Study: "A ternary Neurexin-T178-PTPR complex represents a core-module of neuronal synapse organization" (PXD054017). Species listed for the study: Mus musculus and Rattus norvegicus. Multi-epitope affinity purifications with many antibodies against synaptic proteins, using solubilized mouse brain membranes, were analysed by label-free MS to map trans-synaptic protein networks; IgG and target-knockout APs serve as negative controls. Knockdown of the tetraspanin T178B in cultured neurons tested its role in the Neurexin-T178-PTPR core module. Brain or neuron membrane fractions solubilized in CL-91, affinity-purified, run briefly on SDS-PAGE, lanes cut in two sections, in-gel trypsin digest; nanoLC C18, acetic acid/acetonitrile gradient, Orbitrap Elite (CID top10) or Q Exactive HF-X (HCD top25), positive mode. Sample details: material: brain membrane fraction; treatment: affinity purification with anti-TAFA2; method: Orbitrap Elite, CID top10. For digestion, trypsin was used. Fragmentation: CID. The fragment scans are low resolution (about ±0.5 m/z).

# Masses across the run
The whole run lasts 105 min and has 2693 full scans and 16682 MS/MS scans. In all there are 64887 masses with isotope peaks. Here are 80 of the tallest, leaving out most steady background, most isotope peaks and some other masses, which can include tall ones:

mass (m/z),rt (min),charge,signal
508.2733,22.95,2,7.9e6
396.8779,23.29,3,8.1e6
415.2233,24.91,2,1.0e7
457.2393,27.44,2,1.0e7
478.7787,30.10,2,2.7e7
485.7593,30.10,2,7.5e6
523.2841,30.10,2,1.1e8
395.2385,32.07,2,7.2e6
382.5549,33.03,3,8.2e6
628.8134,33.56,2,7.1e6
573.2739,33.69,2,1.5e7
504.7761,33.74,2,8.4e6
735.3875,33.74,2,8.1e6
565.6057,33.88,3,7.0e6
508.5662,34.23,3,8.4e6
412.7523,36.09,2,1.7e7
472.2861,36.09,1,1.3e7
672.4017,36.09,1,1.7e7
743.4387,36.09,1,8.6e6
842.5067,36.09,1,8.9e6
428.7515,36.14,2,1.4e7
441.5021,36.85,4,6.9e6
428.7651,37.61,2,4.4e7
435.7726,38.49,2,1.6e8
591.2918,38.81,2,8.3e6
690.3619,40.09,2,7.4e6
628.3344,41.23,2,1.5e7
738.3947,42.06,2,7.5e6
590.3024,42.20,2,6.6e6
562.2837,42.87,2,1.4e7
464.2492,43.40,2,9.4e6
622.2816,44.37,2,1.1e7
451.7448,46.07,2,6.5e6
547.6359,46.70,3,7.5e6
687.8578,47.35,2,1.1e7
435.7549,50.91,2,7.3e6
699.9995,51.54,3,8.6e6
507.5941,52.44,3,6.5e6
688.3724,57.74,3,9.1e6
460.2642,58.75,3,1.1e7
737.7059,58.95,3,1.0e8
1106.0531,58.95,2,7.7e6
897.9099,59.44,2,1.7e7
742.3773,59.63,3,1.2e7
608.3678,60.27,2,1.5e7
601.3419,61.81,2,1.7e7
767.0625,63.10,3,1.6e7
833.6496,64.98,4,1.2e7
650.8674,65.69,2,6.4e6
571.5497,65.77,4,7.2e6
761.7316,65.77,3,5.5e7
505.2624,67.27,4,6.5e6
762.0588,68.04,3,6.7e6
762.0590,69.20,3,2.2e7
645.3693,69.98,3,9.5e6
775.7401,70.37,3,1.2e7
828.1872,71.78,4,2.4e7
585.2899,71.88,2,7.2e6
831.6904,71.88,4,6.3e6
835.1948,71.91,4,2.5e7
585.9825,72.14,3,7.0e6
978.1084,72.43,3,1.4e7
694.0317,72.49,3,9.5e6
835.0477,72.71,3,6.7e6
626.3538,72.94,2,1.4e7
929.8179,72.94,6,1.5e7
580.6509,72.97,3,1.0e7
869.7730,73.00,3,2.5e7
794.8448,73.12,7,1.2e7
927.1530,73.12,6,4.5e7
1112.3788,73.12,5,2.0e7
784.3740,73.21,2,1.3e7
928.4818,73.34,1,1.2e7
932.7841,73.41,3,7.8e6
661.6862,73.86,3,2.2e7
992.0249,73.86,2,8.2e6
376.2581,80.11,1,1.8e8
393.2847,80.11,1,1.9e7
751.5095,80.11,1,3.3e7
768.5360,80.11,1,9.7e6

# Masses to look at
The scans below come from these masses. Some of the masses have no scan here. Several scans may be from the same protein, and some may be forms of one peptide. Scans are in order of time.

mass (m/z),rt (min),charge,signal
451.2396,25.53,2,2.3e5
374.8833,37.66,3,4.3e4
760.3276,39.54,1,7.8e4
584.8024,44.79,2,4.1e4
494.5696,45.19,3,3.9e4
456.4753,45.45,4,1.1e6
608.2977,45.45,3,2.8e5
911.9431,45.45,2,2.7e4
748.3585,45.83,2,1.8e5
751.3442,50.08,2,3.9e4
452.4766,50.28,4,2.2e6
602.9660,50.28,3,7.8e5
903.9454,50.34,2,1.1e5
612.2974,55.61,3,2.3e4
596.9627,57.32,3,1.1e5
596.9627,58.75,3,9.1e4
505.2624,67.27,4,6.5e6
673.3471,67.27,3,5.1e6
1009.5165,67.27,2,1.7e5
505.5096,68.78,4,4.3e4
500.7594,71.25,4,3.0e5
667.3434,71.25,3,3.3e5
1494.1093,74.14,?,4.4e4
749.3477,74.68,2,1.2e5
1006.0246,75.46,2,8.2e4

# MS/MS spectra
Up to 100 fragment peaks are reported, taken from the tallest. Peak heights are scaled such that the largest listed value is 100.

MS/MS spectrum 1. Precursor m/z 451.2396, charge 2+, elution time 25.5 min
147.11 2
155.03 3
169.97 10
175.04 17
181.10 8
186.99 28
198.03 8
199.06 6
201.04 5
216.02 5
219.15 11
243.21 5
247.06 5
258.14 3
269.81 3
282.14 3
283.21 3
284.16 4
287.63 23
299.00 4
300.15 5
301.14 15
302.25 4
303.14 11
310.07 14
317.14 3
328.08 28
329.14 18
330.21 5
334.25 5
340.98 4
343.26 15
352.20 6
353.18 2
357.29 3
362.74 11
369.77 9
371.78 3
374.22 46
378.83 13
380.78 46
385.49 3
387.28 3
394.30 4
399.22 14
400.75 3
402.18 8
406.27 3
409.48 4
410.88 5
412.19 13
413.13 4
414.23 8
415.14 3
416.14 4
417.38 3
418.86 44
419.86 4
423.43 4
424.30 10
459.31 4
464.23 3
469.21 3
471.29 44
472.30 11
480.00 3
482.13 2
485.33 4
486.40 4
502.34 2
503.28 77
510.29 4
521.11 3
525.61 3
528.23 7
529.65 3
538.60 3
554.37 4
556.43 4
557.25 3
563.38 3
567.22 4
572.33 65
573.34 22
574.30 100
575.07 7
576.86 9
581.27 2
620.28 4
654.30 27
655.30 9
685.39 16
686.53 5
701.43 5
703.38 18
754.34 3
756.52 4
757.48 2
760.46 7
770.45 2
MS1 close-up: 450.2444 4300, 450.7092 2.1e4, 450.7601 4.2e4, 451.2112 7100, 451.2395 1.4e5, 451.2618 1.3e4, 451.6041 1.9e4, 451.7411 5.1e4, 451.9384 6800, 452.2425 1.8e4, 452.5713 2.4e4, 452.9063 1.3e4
Proposed peptide: [Formyl]-IGEAEAKR - probable, 90%
From: Flotillin-1 (Flot1, O08917)
Explained peaks:
- 175.04: y1
- 303.14: y2
- 374.22: y3
- 503.28: y4
- 574.30: y5
- 287.63: y5(2+)
- 703.38: y6
- 760.46: y7
- 380.78: y7(2+)
- 328.08: b3
- 399.22: b4
- 528.23: b5
- 181.10: b2-H2O
- 310.07: b3-H2O
- 581.27: b6-H2O
- 300.15: a3

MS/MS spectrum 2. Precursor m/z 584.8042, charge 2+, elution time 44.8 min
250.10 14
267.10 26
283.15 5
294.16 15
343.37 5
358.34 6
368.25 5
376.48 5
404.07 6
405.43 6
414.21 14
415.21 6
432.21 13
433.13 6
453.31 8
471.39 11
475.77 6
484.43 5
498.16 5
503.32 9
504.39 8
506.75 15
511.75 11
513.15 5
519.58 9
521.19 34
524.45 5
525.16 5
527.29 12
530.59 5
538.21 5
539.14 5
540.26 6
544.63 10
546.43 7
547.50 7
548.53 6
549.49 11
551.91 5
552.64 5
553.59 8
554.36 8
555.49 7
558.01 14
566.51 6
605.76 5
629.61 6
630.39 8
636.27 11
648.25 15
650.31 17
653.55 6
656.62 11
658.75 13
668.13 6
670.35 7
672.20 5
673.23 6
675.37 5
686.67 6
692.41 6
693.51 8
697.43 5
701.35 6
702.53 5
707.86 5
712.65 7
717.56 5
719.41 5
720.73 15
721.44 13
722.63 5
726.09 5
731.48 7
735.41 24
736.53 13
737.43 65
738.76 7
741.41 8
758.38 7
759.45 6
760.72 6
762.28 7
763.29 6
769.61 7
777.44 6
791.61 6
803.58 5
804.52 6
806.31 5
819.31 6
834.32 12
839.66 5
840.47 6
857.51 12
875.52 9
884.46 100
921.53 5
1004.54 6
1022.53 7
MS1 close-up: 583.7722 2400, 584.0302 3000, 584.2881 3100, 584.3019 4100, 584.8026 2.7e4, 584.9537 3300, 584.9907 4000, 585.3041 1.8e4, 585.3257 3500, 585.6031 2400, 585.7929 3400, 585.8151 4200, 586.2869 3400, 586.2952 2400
Proposed peptide: [Formyl]-QKFSEQVFK - probable, 85% or none of these - outside chance, 15%
From: Flotillin-1 (Flot1, O08917)
Explained peaks:
- 294.16: y2
- 521.19: y4
- 650.31: y5
- 737.43: y6
- 884.46: y7
- 506.75: y8(2+)
- 432.21: b3
- 648.25: b5
- 875.52: b7
- 1022.53: b8
- 511.75: b8(2+)
- 719.41: y6-H2O
- 267.10: b2-H2O
- 414.21: b3-H2O
- 758.38: b6-H2O
- 1004.54: b8-H2O

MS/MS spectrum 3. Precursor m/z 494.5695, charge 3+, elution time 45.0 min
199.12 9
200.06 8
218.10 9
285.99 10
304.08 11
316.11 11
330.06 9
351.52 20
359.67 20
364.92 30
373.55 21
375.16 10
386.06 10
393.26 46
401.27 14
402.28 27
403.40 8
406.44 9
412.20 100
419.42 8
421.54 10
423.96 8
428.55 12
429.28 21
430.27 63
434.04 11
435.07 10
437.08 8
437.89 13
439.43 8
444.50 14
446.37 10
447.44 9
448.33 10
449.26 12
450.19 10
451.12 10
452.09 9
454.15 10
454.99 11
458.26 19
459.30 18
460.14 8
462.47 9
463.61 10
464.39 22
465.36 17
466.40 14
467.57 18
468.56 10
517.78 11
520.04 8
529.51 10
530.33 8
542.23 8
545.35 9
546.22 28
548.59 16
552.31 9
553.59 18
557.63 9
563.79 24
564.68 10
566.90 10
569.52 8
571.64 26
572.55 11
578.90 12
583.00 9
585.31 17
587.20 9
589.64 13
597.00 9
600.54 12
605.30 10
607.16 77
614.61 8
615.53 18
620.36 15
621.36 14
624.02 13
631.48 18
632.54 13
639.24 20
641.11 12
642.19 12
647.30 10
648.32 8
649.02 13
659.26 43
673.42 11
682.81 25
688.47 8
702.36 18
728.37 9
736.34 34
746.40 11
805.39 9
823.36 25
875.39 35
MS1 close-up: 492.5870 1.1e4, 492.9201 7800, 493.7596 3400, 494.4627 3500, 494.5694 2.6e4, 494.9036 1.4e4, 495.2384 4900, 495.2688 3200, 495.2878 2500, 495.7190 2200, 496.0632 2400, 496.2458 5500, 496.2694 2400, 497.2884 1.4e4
Proposed peptide: VSAQC[Carbamidomethyl]LSEIEM[Oxidation]AK - secure, 99%
From: Flotillin-1 (Flot1, O08917)
Explained peaks:
- 218.10: y2
- 607.16: y5
- 736.34: y6
- 823.36: y7
- 412.20: y7(2+)
- 546.22: b5
- 659.26: b6
- 746.40: b7
- 875.39: b8

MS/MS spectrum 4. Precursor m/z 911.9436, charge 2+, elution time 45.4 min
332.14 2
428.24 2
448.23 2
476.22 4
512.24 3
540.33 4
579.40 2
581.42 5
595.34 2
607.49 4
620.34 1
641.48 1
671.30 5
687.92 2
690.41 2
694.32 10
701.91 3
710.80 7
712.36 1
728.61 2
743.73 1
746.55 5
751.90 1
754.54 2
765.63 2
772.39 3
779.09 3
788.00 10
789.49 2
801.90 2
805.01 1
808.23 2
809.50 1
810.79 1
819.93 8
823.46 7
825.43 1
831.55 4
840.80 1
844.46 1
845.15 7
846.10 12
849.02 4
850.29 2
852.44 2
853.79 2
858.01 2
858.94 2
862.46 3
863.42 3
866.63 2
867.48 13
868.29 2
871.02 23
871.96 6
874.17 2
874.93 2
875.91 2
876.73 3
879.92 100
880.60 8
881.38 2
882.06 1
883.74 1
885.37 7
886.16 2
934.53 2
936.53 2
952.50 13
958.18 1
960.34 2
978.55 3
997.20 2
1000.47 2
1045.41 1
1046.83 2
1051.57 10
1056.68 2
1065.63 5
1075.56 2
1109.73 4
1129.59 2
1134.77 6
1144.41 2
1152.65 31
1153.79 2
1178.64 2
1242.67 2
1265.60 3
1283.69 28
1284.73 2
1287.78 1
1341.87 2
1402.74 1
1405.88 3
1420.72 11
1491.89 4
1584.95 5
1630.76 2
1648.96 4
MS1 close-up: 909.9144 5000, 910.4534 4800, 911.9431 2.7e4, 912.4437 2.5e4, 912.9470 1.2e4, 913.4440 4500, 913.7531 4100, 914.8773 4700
Proposed peptide: AIM[Oxidation]AHMTVEEIYKDR - secure, 99%
From: Flotillin-1 (Flot1, O08917)
Explained peaks:
- 581.42: y4
- 694.32: y5
- 823.46: y6
- 952.50: y7
- 1051.57: y8
- 1152.65: y9
- 1283.69: y10
- 1420.72: y11
- 710.80: y11(2+)
- 1491.89: y12
- 746.55: y12(2+)
- 819.93: y13(2+)
- 332.14: b3
- 540.33: b5
- 671.30: b6
- 772.39: b7
- 1129.59: b10
- 1242.67: b11
- 1265.60: y10-H2O
- 701.91: y11-H2O(2+)
- 867.48: y14-H2O(2+)
- 512.24: a5
- 1153.79: y9 M+1
- 1284.73: y10 M+1

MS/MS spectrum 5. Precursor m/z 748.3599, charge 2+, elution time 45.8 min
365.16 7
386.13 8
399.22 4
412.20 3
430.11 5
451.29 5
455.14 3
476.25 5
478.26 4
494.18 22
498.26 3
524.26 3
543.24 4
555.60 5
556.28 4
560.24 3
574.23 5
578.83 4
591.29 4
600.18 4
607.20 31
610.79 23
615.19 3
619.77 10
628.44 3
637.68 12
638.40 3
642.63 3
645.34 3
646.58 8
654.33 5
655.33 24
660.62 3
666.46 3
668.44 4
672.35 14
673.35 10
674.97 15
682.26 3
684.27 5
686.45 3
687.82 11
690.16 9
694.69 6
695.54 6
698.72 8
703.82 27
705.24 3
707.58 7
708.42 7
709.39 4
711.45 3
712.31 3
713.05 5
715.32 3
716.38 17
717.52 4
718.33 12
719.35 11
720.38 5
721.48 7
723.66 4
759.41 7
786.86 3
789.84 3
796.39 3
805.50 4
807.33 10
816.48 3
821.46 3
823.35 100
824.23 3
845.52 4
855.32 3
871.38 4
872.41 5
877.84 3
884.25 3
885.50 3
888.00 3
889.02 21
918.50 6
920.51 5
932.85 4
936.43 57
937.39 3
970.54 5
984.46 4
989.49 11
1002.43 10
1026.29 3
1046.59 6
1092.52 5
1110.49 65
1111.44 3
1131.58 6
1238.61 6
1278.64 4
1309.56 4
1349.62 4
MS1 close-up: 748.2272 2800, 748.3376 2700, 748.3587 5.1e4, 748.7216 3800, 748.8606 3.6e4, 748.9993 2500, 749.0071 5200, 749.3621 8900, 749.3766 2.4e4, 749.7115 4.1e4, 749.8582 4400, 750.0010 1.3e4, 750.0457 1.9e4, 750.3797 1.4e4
Compared with scan 3, the neutral mass is about 14.02 Da heavier. Shared peaks include scan 3's y5 and y7. Moved by the same mass: scan 3's b5 to 560.24.
Proposed peptide: VSAQC[Propionamide]LSEIEM[Oxidation]AK - probable, 90%
From: Flotillin-1 (Flot1, O08917)
Explained peaks:
- 365.16: y3
- 494.18: y4
- 607.20: y5
- 823.35: y7
- 936.43: y8
- 1110.49: y9
- 1238.61: y10
- 619.77: y10(2+)
- 1309.56: y11
- 698.72: y12(2+)
- 386.13: b4
- 560.24: b5
- 1002.43: b9
- 1131.58: b10
- 1278.64: b11
- 1349.62: b12
- 718.33: y6-H2O
- 918.50: y8-H2O
- 1092.52: y9-H2O
- 610.79: y10-H2O(2+)
- 543.24: b5-NH3
- 871.38: b8-H2O
- 872.41: b8-NH3
- 984.46: b9-H2O
- 645.34: a6
- 655.33: b6-H2O or y11(2+)
- 824.23: y7 M+1
- 937.39: y8 M+1
- 1111.44: y9 M+1

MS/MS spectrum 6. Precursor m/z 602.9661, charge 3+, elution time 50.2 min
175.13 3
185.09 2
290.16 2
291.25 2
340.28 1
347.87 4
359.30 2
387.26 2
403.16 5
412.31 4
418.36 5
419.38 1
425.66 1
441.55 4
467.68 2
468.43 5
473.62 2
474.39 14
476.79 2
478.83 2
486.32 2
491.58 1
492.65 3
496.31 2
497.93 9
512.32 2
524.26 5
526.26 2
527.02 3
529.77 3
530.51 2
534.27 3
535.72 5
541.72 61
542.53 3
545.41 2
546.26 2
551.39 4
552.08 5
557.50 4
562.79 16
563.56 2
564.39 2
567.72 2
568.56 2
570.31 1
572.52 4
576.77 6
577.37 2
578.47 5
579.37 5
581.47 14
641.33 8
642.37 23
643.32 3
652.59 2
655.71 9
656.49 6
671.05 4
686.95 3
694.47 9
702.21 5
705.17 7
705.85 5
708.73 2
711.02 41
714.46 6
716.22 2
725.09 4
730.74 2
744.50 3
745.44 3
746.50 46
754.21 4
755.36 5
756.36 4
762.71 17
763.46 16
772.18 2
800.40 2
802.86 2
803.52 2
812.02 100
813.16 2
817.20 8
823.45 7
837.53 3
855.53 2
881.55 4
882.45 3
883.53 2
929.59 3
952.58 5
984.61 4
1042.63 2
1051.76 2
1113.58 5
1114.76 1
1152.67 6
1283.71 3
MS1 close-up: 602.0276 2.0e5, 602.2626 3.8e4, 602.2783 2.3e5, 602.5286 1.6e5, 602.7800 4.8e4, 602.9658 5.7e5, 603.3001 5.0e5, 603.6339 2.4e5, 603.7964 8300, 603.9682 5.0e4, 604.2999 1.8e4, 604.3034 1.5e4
Against scan 4, the neutral mass is about 16.00 Da lighter. Recurring here: that scan's y4, y5, y6, y7, y9, y10, y11(2+) and y12(2+). Shifted by that mass, divided by the ion's charge: that scan's b5 to 524.26, b10 to 1113.58, y13(2+) to 812.02.
Proposed peptide: AIMAHMTVEEIYKDR - secure, 99%
From: Flotillin-1 (Flot1, O08917)
Explained peaks:
- 175.13: y1
- 290.16: y2
- 418.36: y3
- 581.47: y4
- 694.47: y5
- 823.45: y6
- 412.31: y6(2+)
- 952.58: y7
- 476.79: y7(2+)
- 1152.67: y9
- 1283.71: y10
- 642.37: y10(2+)
- 711.02: y11(2+)
- 474.39: y11(3+)
- 746.50: y12(2+)
- 497.93: y12(3+)
- 812.02: y13(2+)
- 541.72: y13(3+)
- 524.26: b5
- 855.53: b8
- 984.61: b9
- 1113.58: b10
- 557.50: b10(2+)
- 817.20: b14(2+)
- 837.53: b8-H2O
- 419.38: y3 M+1
- 1114.76: b10 M+1

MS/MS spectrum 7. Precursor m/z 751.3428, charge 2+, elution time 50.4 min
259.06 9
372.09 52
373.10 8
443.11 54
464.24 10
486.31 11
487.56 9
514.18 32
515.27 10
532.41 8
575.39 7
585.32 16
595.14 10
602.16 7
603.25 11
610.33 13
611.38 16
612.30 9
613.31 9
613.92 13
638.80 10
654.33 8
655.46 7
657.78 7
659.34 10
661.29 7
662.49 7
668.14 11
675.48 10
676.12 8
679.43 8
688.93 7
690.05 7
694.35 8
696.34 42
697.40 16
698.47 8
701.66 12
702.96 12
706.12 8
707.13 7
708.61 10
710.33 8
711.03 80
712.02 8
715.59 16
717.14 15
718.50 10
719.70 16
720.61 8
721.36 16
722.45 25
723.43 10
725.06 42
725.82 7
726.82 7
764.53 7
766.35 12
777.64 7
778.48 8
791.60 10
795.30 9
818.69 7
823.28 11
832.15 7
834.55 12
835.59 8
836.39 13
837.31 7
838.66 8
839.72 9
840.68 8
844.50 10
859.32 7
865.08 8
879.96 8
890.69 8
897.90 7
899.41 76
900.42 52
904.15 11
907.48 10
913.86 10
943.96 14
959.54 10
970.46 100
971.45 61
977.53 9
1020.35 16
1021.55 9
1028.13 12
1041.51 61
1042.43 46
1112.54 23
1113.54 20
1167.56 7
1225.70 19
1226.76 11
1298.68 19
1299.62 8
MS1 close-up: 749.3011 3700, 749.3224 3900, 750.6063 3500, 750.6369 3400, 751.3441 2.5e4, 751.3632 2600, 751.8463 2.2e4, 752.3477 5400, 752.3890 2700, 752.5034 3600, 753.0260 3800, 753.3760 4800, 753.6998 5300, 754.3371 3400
Proposed peptide: EM[Oxidation]LAAAC[Carbamidomethyl]QM[Oxidation]FLGK - secure, 99%
From: Flotillin-1 (Flot1, O08917)
Explained peaks:
- 464.24: y4
- 611.38: y5
- 899.41: y7
- 970.46: y8
- 1041.51: y9
- 1112.54: y10
- 1225.70: y11
- 613.31: y11(2+)
- 532.41: b5
- 603.25: b6
- 1298.68: b11
- 259.06: b2-H2O
- 372.09: b3-H2O
- 514.18: b5-H2O
- 585.32: b6-H2O
- 1020.35: b9-H2O
- 1167.56: b10-H2O
- 575.39: a6
- 373.10: b3-H2O M+1
- 515.27: b5-H2O M+1
- 900.42: y7 M+1
- 971.45: y8 M+1
- 1021.55: b9-H2O M+1
- 1042.43: y9 M+1
- 1113.54: y10 M+1
- 1226.76: y11 M+1
- 1299.62: b11 M+1

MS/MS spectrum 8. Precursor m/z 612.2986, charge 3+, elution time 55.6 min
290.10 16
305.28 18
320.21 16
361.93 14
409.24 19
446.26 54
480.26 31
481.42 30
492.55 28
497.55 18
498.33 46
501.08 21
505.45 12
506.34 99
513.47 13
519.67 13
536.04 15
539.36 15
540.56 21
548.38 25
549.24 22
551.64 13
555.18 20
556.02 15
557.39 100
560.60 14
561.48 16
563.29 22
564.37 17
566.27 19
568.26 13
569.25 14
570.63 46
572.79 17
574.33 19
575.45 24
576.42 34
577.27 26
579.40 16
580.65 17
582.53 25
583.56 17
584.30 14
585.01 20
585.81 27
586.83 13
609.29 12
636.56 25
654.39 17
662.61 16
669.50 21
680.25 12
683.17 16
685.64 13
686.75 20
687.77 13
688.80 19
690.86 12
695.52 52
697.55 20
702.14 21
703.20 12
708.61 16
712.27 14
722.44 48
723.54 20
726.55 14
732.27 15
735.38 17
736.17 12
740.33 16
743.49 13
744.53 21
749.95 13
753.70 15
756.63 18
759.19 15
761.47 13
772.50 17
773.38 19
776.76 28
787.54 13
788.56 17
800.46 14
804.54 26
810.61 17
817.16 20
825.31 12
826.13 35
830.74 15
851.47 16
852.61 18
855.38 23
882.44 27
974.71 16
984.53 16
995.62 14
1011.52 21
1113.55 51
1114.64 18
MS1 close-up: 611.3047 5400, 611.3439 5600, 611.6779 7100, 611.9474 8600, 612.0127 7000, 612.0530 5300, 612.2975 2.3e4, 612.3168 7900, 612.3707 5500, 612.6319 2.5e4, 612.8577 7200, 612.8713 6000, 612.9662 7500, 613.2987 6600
Against scan 6, this peptide measures about 28.00 Da heavier. The peaks in common include that scan's b8, b9, b10, b10(2+) and y2. Moved by the same mass, divided by the ion's charge: scan 6's y3 to 446.26, y4 to 609.29, y5 to 722.44, y6 to 851.47, y13(2+) to 826.13.
Proposed peptide: AIMAHMTVEEIYK[Formyl]DR - probable, 90%
From: Flotillin-1 (Flot1, O08917)
Explained peaks:
- 290.10: y2
- 446.26: y3
- 609.29: y4
- 722.44: y5
- 851.47: y6
- 540.56: y8(2+)
- 826.13: y13(2+)
- 882.44: y14(2+)
- 855.38: b8
- 984.53: b9
- 1113.55: b10
- 557.39: b10(2+)
- 695.52: b12(2+)
- 773.38: b13(2+)
- 506.34: b5-H2O
- 723.54: y5 M+1
- 1114.64: b10 M+1

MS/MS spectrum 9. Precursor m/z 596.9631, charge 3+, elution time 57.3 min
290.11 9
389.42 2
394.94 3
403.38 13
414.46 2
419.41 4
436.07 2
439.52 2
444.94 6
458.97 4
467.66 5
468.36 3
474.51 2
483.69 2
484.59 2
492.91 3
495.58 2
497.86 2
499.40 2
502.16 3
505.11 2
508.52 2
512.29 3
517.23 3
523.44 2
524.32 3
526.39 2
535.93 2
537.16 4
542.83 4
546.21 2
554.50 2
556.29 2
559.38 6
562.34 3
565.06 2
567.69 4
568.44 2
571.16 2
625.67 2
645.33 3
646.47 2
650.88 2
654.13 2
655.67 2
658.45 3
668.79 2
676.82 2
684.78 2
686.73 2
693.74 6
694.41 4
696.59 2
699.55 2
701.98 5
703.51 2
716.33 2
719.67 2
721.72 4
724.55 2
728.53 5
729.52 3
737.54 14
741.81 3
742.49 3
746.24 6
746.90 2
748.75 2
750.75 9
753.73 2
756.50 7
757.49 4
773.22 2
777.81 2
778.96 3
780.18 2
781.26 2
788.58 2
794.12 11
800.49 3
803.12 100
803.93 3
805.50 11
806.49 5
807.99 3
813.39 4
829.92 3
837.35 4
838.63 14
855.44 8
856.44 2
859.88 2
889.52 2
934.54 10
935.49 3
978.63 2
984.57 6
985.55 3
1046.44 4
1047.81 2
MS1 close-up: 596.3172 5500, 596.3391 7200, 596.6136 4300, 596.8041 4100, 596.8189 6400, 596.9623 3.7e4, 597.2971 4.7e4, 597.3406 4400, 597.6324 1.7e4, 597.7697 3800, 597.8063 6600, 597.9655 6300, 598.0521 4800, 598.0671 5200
Against scan 6, this peptide measures about 18.01 Da lighter. The peaks in common include scan 6's b5, b8, b9, y2 and y5. Shifted by that mass, divided by the ion's charge: that scan's y6 to 805.50, y6(2+) to 403.38, y7 to 934.54, y12(2+) to 737.54, y13(2+) to 803.12.
Proposed peptide: AIMAHMTVEE[Dehydrated]IYKDR - favoured, 80% or none of these - outside chance, 20%
From: Flotillin-1 (Flot1, O08917), if the peptide is right
Explained peaks:
- 290.11: y2
- 694.41: y5
- 805.50: y6
- 403.38: y6(2+)
- 934.54: y7
- 737.54: y12(2+)
- 803.12: y13(2+)
- 524.32: b5
- 756.50: b7
- 855.44: b8
- 984.57: b9
- 750.75: b13(2+)
- 794.12: y13-H2O(2+)
- 757.49: b7 M+1
- 806.49: y6 M+1
- 856.44: b8 M+1
- 935.49: y7 M+1
- 985.55: b9 M+1

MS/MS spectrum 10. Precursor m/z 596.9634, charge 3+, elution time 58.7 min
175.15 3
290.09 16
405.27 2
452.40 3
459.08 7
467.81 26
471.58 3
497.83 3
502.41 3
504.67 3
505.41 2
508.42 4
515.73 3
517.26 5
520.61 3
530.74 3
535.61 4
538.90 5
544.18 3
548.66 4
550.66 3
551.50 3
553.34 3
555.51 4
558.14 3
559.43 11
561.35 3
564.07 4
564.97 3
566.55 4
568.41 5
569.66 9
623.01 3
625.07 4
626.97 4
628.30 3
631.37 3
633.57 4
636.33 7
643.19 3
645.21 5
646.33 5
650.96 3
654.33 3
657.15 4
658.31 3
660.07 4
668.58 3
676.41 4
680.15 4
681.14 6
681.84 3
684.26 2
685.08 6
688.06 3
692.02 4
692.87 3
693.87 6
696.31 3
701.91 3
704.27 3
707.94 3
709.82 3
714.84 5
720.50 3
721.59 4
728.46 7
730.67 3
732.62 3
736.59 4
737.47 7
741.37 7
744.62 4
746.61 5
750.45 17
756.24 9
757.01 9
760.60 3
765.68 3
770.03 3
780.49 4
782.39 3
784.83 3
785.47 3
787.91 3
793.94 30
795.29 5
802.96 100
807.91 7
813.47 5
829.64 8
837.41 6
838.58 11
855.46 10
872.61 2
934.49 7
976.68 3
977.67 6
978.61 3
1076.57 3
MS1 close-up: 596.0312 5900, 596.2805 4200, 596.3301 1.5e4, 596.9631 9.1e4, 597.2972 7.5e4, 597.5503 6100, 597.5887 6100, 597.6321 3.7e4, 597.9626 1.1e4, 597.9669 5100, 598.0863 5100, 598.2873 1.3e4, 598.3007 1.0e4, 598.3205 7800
Proposed peptide: AIMAHMTVEE[Dehydrated]IYKDR - outside chance, 30% or AIMAHMTVE[Dehydrated]EIYKDR - outside chance, 25% or AIMAHMTVEEIYKD[Dehydrated]R - outside chance, 15% or none of these - outside chance, 30%
The peaks do not settle the modification site.
From: Flotillin-1 (Flot1, O08917), if the peptide is right
Explained peaks under the best match:
- 175.15: y1
- 290.09: y2
- 934.49: y7
- 467.81: y7(2+)
- 802.96: y13(2+)
- 756.24: b7
- 855.46: b8
- 750.45: b13(2+)
- 793.94: y13-H2O(2+)

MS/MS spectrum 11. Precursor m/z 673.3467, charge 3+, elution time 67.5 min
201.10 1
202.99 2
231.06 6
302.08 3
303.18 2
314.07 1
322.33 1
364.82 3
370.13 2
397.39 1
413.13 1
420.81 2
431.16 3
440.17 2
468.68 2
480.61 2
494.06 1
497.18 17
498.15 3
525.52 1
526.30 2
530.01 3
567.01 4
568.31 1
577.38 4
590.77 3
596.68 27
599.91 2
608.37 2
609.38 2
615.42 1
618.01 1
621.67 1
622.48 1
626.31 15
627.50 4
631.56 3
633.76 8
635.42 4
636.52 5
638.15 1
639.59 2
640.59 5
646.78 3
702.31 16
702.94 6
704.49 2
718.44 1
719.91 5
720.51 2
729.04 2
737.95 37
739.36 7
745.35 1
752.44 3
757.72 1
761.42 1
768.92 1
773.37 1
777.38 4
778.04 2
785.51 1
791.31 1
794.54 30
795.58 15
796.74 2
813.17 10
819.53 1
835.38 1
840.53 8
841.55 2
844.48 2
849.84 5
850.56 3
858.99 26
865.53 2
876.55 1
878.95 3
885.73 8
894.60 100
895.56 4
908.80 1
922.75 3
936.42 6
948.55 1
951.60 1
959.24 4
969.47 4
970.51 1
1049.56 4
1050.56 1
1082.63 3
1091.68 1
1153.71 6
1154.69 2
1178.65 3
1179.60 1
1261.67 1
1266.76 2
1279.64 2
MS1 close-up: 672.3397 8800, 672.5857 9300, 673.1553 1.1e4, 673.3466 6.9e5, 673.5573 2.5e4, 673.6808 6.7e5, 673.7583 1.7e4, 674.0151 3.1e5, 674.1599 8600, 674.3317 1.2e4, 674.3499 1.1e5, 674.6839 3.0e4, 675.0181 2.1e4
Proposed peptide: TEAEIAHIALETLEGHQR - secure, 99%
From: Flotillin-1 (Flot1, O08917)
Explained peaks:
- 440.17: y3
- 497.18: y4
- 626.31: y5
- 739.36: y6
- 840.53: y7
- 969.47: y8
- 1082.63: y9
- 1153.71: y10
- 577.38: y10(2+)
- 633.76: y11(2+)
- 702.31: y12(2+)
- 737.95: y13(2+)
- 794.54: y14(2+)
- 858.99: y15(2+)
- 894.60: y16(2+)
- 596.68: y16(3+)
- 959.24: y17(2+)
- 231.06: b2
- 302.08: b3
- 431.16: b4
- 865.53: b8
- 936.42: b9
- 1049.56: b10
- 1178.65: b11
- 1279.64: b12
- 526.30: b5-H2O
- 498.15: y4 M+1
- 627.50: y5 M+1
- 841.55: y7 M+1
- 970.51: y8 M+1
- 1050.56: b10 M+1
- 1154.69: y10 M+1
- 1179.60: b11 M+1

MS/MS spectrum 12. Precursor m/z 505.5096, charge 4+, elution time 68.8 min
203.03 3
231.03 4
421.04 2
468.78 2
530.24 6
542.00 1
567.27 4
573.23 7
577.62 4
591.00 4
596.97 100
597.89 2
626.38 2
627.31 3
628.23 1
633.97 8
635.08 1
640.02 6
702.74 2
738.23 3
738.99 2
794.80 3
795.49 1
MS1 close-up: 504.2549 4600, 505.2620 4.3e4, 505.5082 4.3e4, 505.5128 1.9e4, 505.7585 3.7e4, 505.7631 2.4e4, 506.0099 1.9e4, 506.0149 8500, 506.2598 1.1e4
Relative to scan 11, the neutral mass is about 0.99 Da heavier. The peaks in common include scan 11's b2, y12(2+), y14(2+) and y16(3+).
Proposed peptide: TEAEIAHIALETLEGHQ[Deamidated]R - favoured, 75% or TEAEIAHIALETLEGHQR via the M+1 peak - outside chance, 15% or none of these - outside chance, 10%
The 1 Da shift has two readings: isotope or deamidation.
From: Flotillin-1 (Flot1, O08917)
Explained peaks under the best match:
- 627.31: y5
- 702.74: y12(2+)
- 794.80: y14(2+)
- 596.97: y16(3+)
- 231.03: b2
- 203.03: a2
- 633.97: y17-H2O(3+) or y11(2+)
- 628.23: y5 M+1

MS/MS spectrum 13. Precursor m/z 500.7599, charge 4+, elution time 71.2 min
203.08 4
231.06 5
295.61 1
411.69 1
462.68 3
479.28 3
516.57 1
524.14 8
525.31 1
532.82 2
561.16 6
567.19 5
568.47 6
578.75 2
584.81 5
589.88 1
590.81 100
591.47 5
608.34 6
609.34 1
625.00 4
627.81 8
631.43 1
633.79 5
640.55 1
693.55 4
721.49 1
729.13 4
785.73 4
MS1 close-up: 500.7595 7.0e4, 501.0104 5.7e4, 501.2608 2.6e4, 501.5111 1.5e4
Compared with scan 11, the neutral mass is about 18.01 Da lighter. Recurring here: scan 11's b2. Moved by the same mass, divided by the ion's charge: scan 11's y5 to 608.34, y10(2+) to 568.47, y11(2+) to 625.00, y12(2+) to 693.55, y13(2+) to 729.13.
Proposed peptide: TEAEIAHIALETLE[Dehydrated]GHQR - uncertain, 55% or TEAEIAHIALET[Dehydrated]LEGHQR - outside chance, 15% or none of these - outside chance, 30%
The peaks do not settle the modification site.
From: Flotillin-1 (Flot1, O08917), if the peptide is right
Explained peaks under the best match:
- 608.34: y5
- 568.47: y10(2+)
- 625.00: y11(2+)
- 693.55: y12(2+)
- 729.13: y13(2+)
- 785.73: y14(2+)
- 590.81: y16(3+)
- 231.06: b2
- 479.28: y4-H2O
- 627.81: y17-H2O(3+)
- 203.08: a2
- 609.34: y5 M+1

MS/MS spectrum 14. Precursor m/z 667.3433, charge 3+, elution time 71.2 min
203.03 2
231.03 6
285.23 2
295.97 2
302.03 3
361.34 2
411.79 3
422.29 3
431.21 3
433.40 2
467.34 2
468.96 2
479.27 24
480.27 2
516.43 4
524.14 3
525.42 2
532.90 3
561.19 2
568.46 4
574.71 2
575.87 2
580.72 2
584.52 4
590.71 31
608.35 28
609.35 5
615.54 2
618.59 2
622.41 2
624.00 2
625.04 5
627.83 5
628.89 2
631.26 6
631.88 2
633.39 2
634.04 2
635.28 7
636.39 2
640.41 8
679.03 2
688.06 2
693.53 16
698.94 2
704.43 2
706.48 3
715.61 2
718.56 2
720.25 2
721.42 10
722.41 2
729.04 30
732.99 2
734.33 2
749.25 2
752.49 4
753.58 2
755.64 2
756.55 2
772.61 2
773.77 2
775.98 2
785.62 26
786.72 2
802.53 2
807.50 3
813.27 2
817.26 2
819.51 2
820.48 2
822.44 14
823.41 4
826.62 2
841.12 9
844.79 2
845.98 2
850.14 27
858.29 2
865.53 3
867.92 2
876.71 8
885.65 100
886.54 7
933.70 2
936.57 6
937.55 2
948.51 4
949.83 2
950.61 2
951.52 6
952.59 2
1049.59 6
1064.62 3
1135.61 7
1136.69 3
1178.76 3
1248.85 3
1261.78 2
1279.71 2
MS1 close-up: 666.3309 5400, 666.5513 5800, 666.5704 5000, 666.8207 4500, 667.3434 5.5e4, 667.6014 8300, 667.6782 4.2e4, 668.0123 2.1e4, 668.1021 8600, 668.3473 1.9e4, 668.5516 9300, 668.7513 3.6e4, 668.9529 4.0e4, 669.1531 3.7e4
Proposed peptide: unidentified

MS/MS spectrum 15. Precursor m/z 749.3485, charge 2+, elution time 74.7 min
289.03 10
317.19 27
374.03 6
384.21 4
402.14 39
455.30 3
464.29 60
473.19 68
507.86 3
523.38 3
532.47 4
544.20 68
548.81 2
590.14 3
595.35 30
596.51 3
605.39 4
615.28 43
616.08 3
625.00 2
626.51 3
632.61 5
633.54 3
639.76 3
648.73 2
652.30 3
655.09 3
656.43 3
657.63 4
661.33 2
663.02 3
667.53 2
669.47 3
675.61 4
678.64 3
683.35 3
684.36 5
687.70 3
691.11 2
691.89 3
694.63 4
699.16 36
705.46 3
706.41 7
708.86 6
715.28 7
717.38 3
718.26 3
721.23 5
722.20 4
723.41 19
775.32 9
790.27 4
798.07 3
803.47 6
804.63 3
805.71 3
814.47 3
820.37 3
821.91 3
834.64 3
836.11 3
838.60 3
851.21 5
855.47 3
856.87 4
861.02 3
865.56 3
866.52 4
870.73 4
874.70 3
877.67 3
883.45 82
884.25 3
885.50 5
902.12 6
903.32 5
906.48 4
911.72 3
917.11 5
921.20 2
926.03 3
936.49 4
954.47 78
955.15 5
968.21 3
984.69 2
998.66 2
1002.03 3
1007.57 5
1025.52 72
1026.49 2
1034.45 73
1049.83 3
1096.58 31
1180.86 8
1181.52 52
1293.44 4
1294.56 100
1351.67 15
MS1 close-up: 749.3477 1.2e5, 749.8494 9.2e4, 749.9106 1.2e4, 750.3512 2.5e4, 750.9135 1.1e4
Proposed peptide: [Formyl]-EMLAAAC[Carbamidomethyl]QMFLGK - probable, 90%
From: Flotillin-1 (Flot1, O08917)
Explained peaks:
- 317.19: y3
- 464.29: y4
- 595.35: y5
- 723.41: y6
- 883.45: y7
- 954.47: y8
- 1025.52: y9
- 1096.58: y10
- 289.03: b2
- 402.14: b3
- 473.19: b4
- 544.20: b5
- 615.28: b6
- 775.32: b7
- 1034.45: b9
- 1181.52: b10
- 1294.56: b11
- 1351.67: b12
- 706.41: y6-NH3
- 384.21: b3-H2O
- 455.30: b4-H2O
- 596.51: y5 M+1
- 1026.49: y9 M+1

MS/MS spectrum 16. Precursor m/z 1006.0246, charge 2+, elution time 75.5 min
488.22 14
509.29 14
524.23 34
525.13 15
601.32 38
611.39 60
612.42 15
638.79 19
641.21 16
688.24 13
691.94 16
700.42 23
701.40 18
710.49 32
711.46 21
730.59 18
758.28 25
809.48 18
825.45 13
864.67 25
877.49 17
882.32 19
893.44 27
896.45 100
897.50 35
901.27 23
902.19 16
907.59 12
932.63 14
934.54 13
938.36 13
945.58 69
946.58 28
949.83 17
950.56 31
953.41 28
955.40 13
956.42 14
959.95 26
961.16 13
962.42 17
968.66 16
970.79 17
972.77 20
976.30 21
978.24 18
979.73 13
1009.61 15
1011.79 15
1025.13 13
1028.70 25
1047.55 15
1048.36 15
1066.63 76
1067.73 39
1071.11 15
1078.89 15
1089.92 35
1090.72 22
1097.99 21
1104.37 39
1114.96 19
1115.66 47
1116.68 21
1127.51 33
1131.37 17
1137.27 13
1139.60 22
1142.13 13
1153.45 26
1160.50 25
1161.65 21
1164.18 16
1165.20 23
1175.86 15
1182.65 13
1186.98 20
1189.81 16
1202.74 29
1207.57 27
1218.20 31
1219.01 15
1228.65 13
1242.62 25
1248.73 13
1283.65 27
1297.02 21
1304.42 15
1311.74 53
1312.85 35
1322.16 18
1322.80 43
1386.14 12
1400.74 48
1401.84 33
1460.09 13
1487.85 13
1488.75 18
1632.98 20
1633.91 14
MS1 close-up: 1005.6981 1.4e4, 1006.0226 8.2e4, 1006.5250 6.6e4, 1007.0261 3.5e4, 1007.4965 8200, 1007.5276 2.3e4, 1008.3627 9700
Proposed peptide: no confident match

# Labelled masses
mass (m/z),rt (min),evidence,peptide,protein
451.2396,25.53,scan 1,[Formyl]-IGEAEAKR,Flot1
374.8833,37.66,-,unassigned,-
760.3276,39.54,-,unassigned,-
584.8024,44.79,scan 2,[Formyl]-QKFSEQVFK,Flot1
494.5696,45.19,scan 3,VSAQC[Carbamidomethyl]LSEIEM[Oxidation]AK,Flot1
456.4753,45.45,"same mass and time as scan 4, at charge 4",AIM[Oxidation]AHMTVEEIYKDR,Flot1
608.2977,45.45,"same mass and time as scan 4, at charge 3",AIM[Oxidation]AHMTVEEIYKDR,Flot1
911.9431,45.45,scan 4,AIM[Oxidation]AHMTVEEIYKDR,Flot1
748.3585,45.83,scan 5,VSAQC[Propionamide]LSEIEM[Oxidation]AK,Flot1
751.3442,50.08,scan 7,EM[Oxidation]LAAAC[Carbamidomethyl]QM[Oxidation]FLGK,Flot1
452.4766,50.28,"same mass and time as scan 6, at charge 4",AIMAHMTVEEIYKDR,Flot1
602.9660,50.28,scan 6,AIMAHMTVEEIYKDR,Flot1
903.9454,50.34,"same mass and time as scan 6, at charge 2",AIMAHMTVEEIYKDR,Flot1
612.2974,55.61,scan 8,AIMAHMTVEEIYK[Formyl]DR,Flot1
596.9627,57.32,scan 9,AIMAHMTVEE[Dehydrated]IYKDR (uncertain),"Flot1, if the peptide is right"
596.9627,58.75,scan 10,AIMAHMTVEE[Dehydrated]IYKDR (only a guess),"Flot1, if the peptide is right"
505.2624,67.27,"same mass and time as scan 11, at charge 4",TEAEIAHIALETLEGHQR,Flot1
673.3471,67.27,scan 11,TEAEIAHIALETLEGHQR,Flot1
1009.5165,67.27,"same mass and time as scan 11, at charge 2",TEAEIAHIALETLEGHQR,Flot1
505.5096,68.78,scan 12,TEAEIAHIALETLEGHQ[Deamidated]R (uncertain),Flot1
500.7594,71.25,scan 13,TEAEIAHIALETLE[Dehydrated]GHQR (uncertain),"Flot1, if the peptide is right"
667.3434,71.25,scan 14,unassigned,-
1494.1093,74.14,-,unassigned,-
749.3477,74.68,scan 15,[Formyl]-EMLAAAC[Carbamidomethyl]QMFLGK,Flot1
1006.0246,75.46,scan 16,unassigned,-

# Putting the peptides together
- Scans 1, 2, 3, 4, 5, 6, 7, 8, 11, 12 and 15: 6 peptides of Flotillin-1 (Flot1, O08917). These scans cover residues 79-133, 178-185 and 199-211 of its 428 residues. Scans 9, 10 and 13 may belong here too.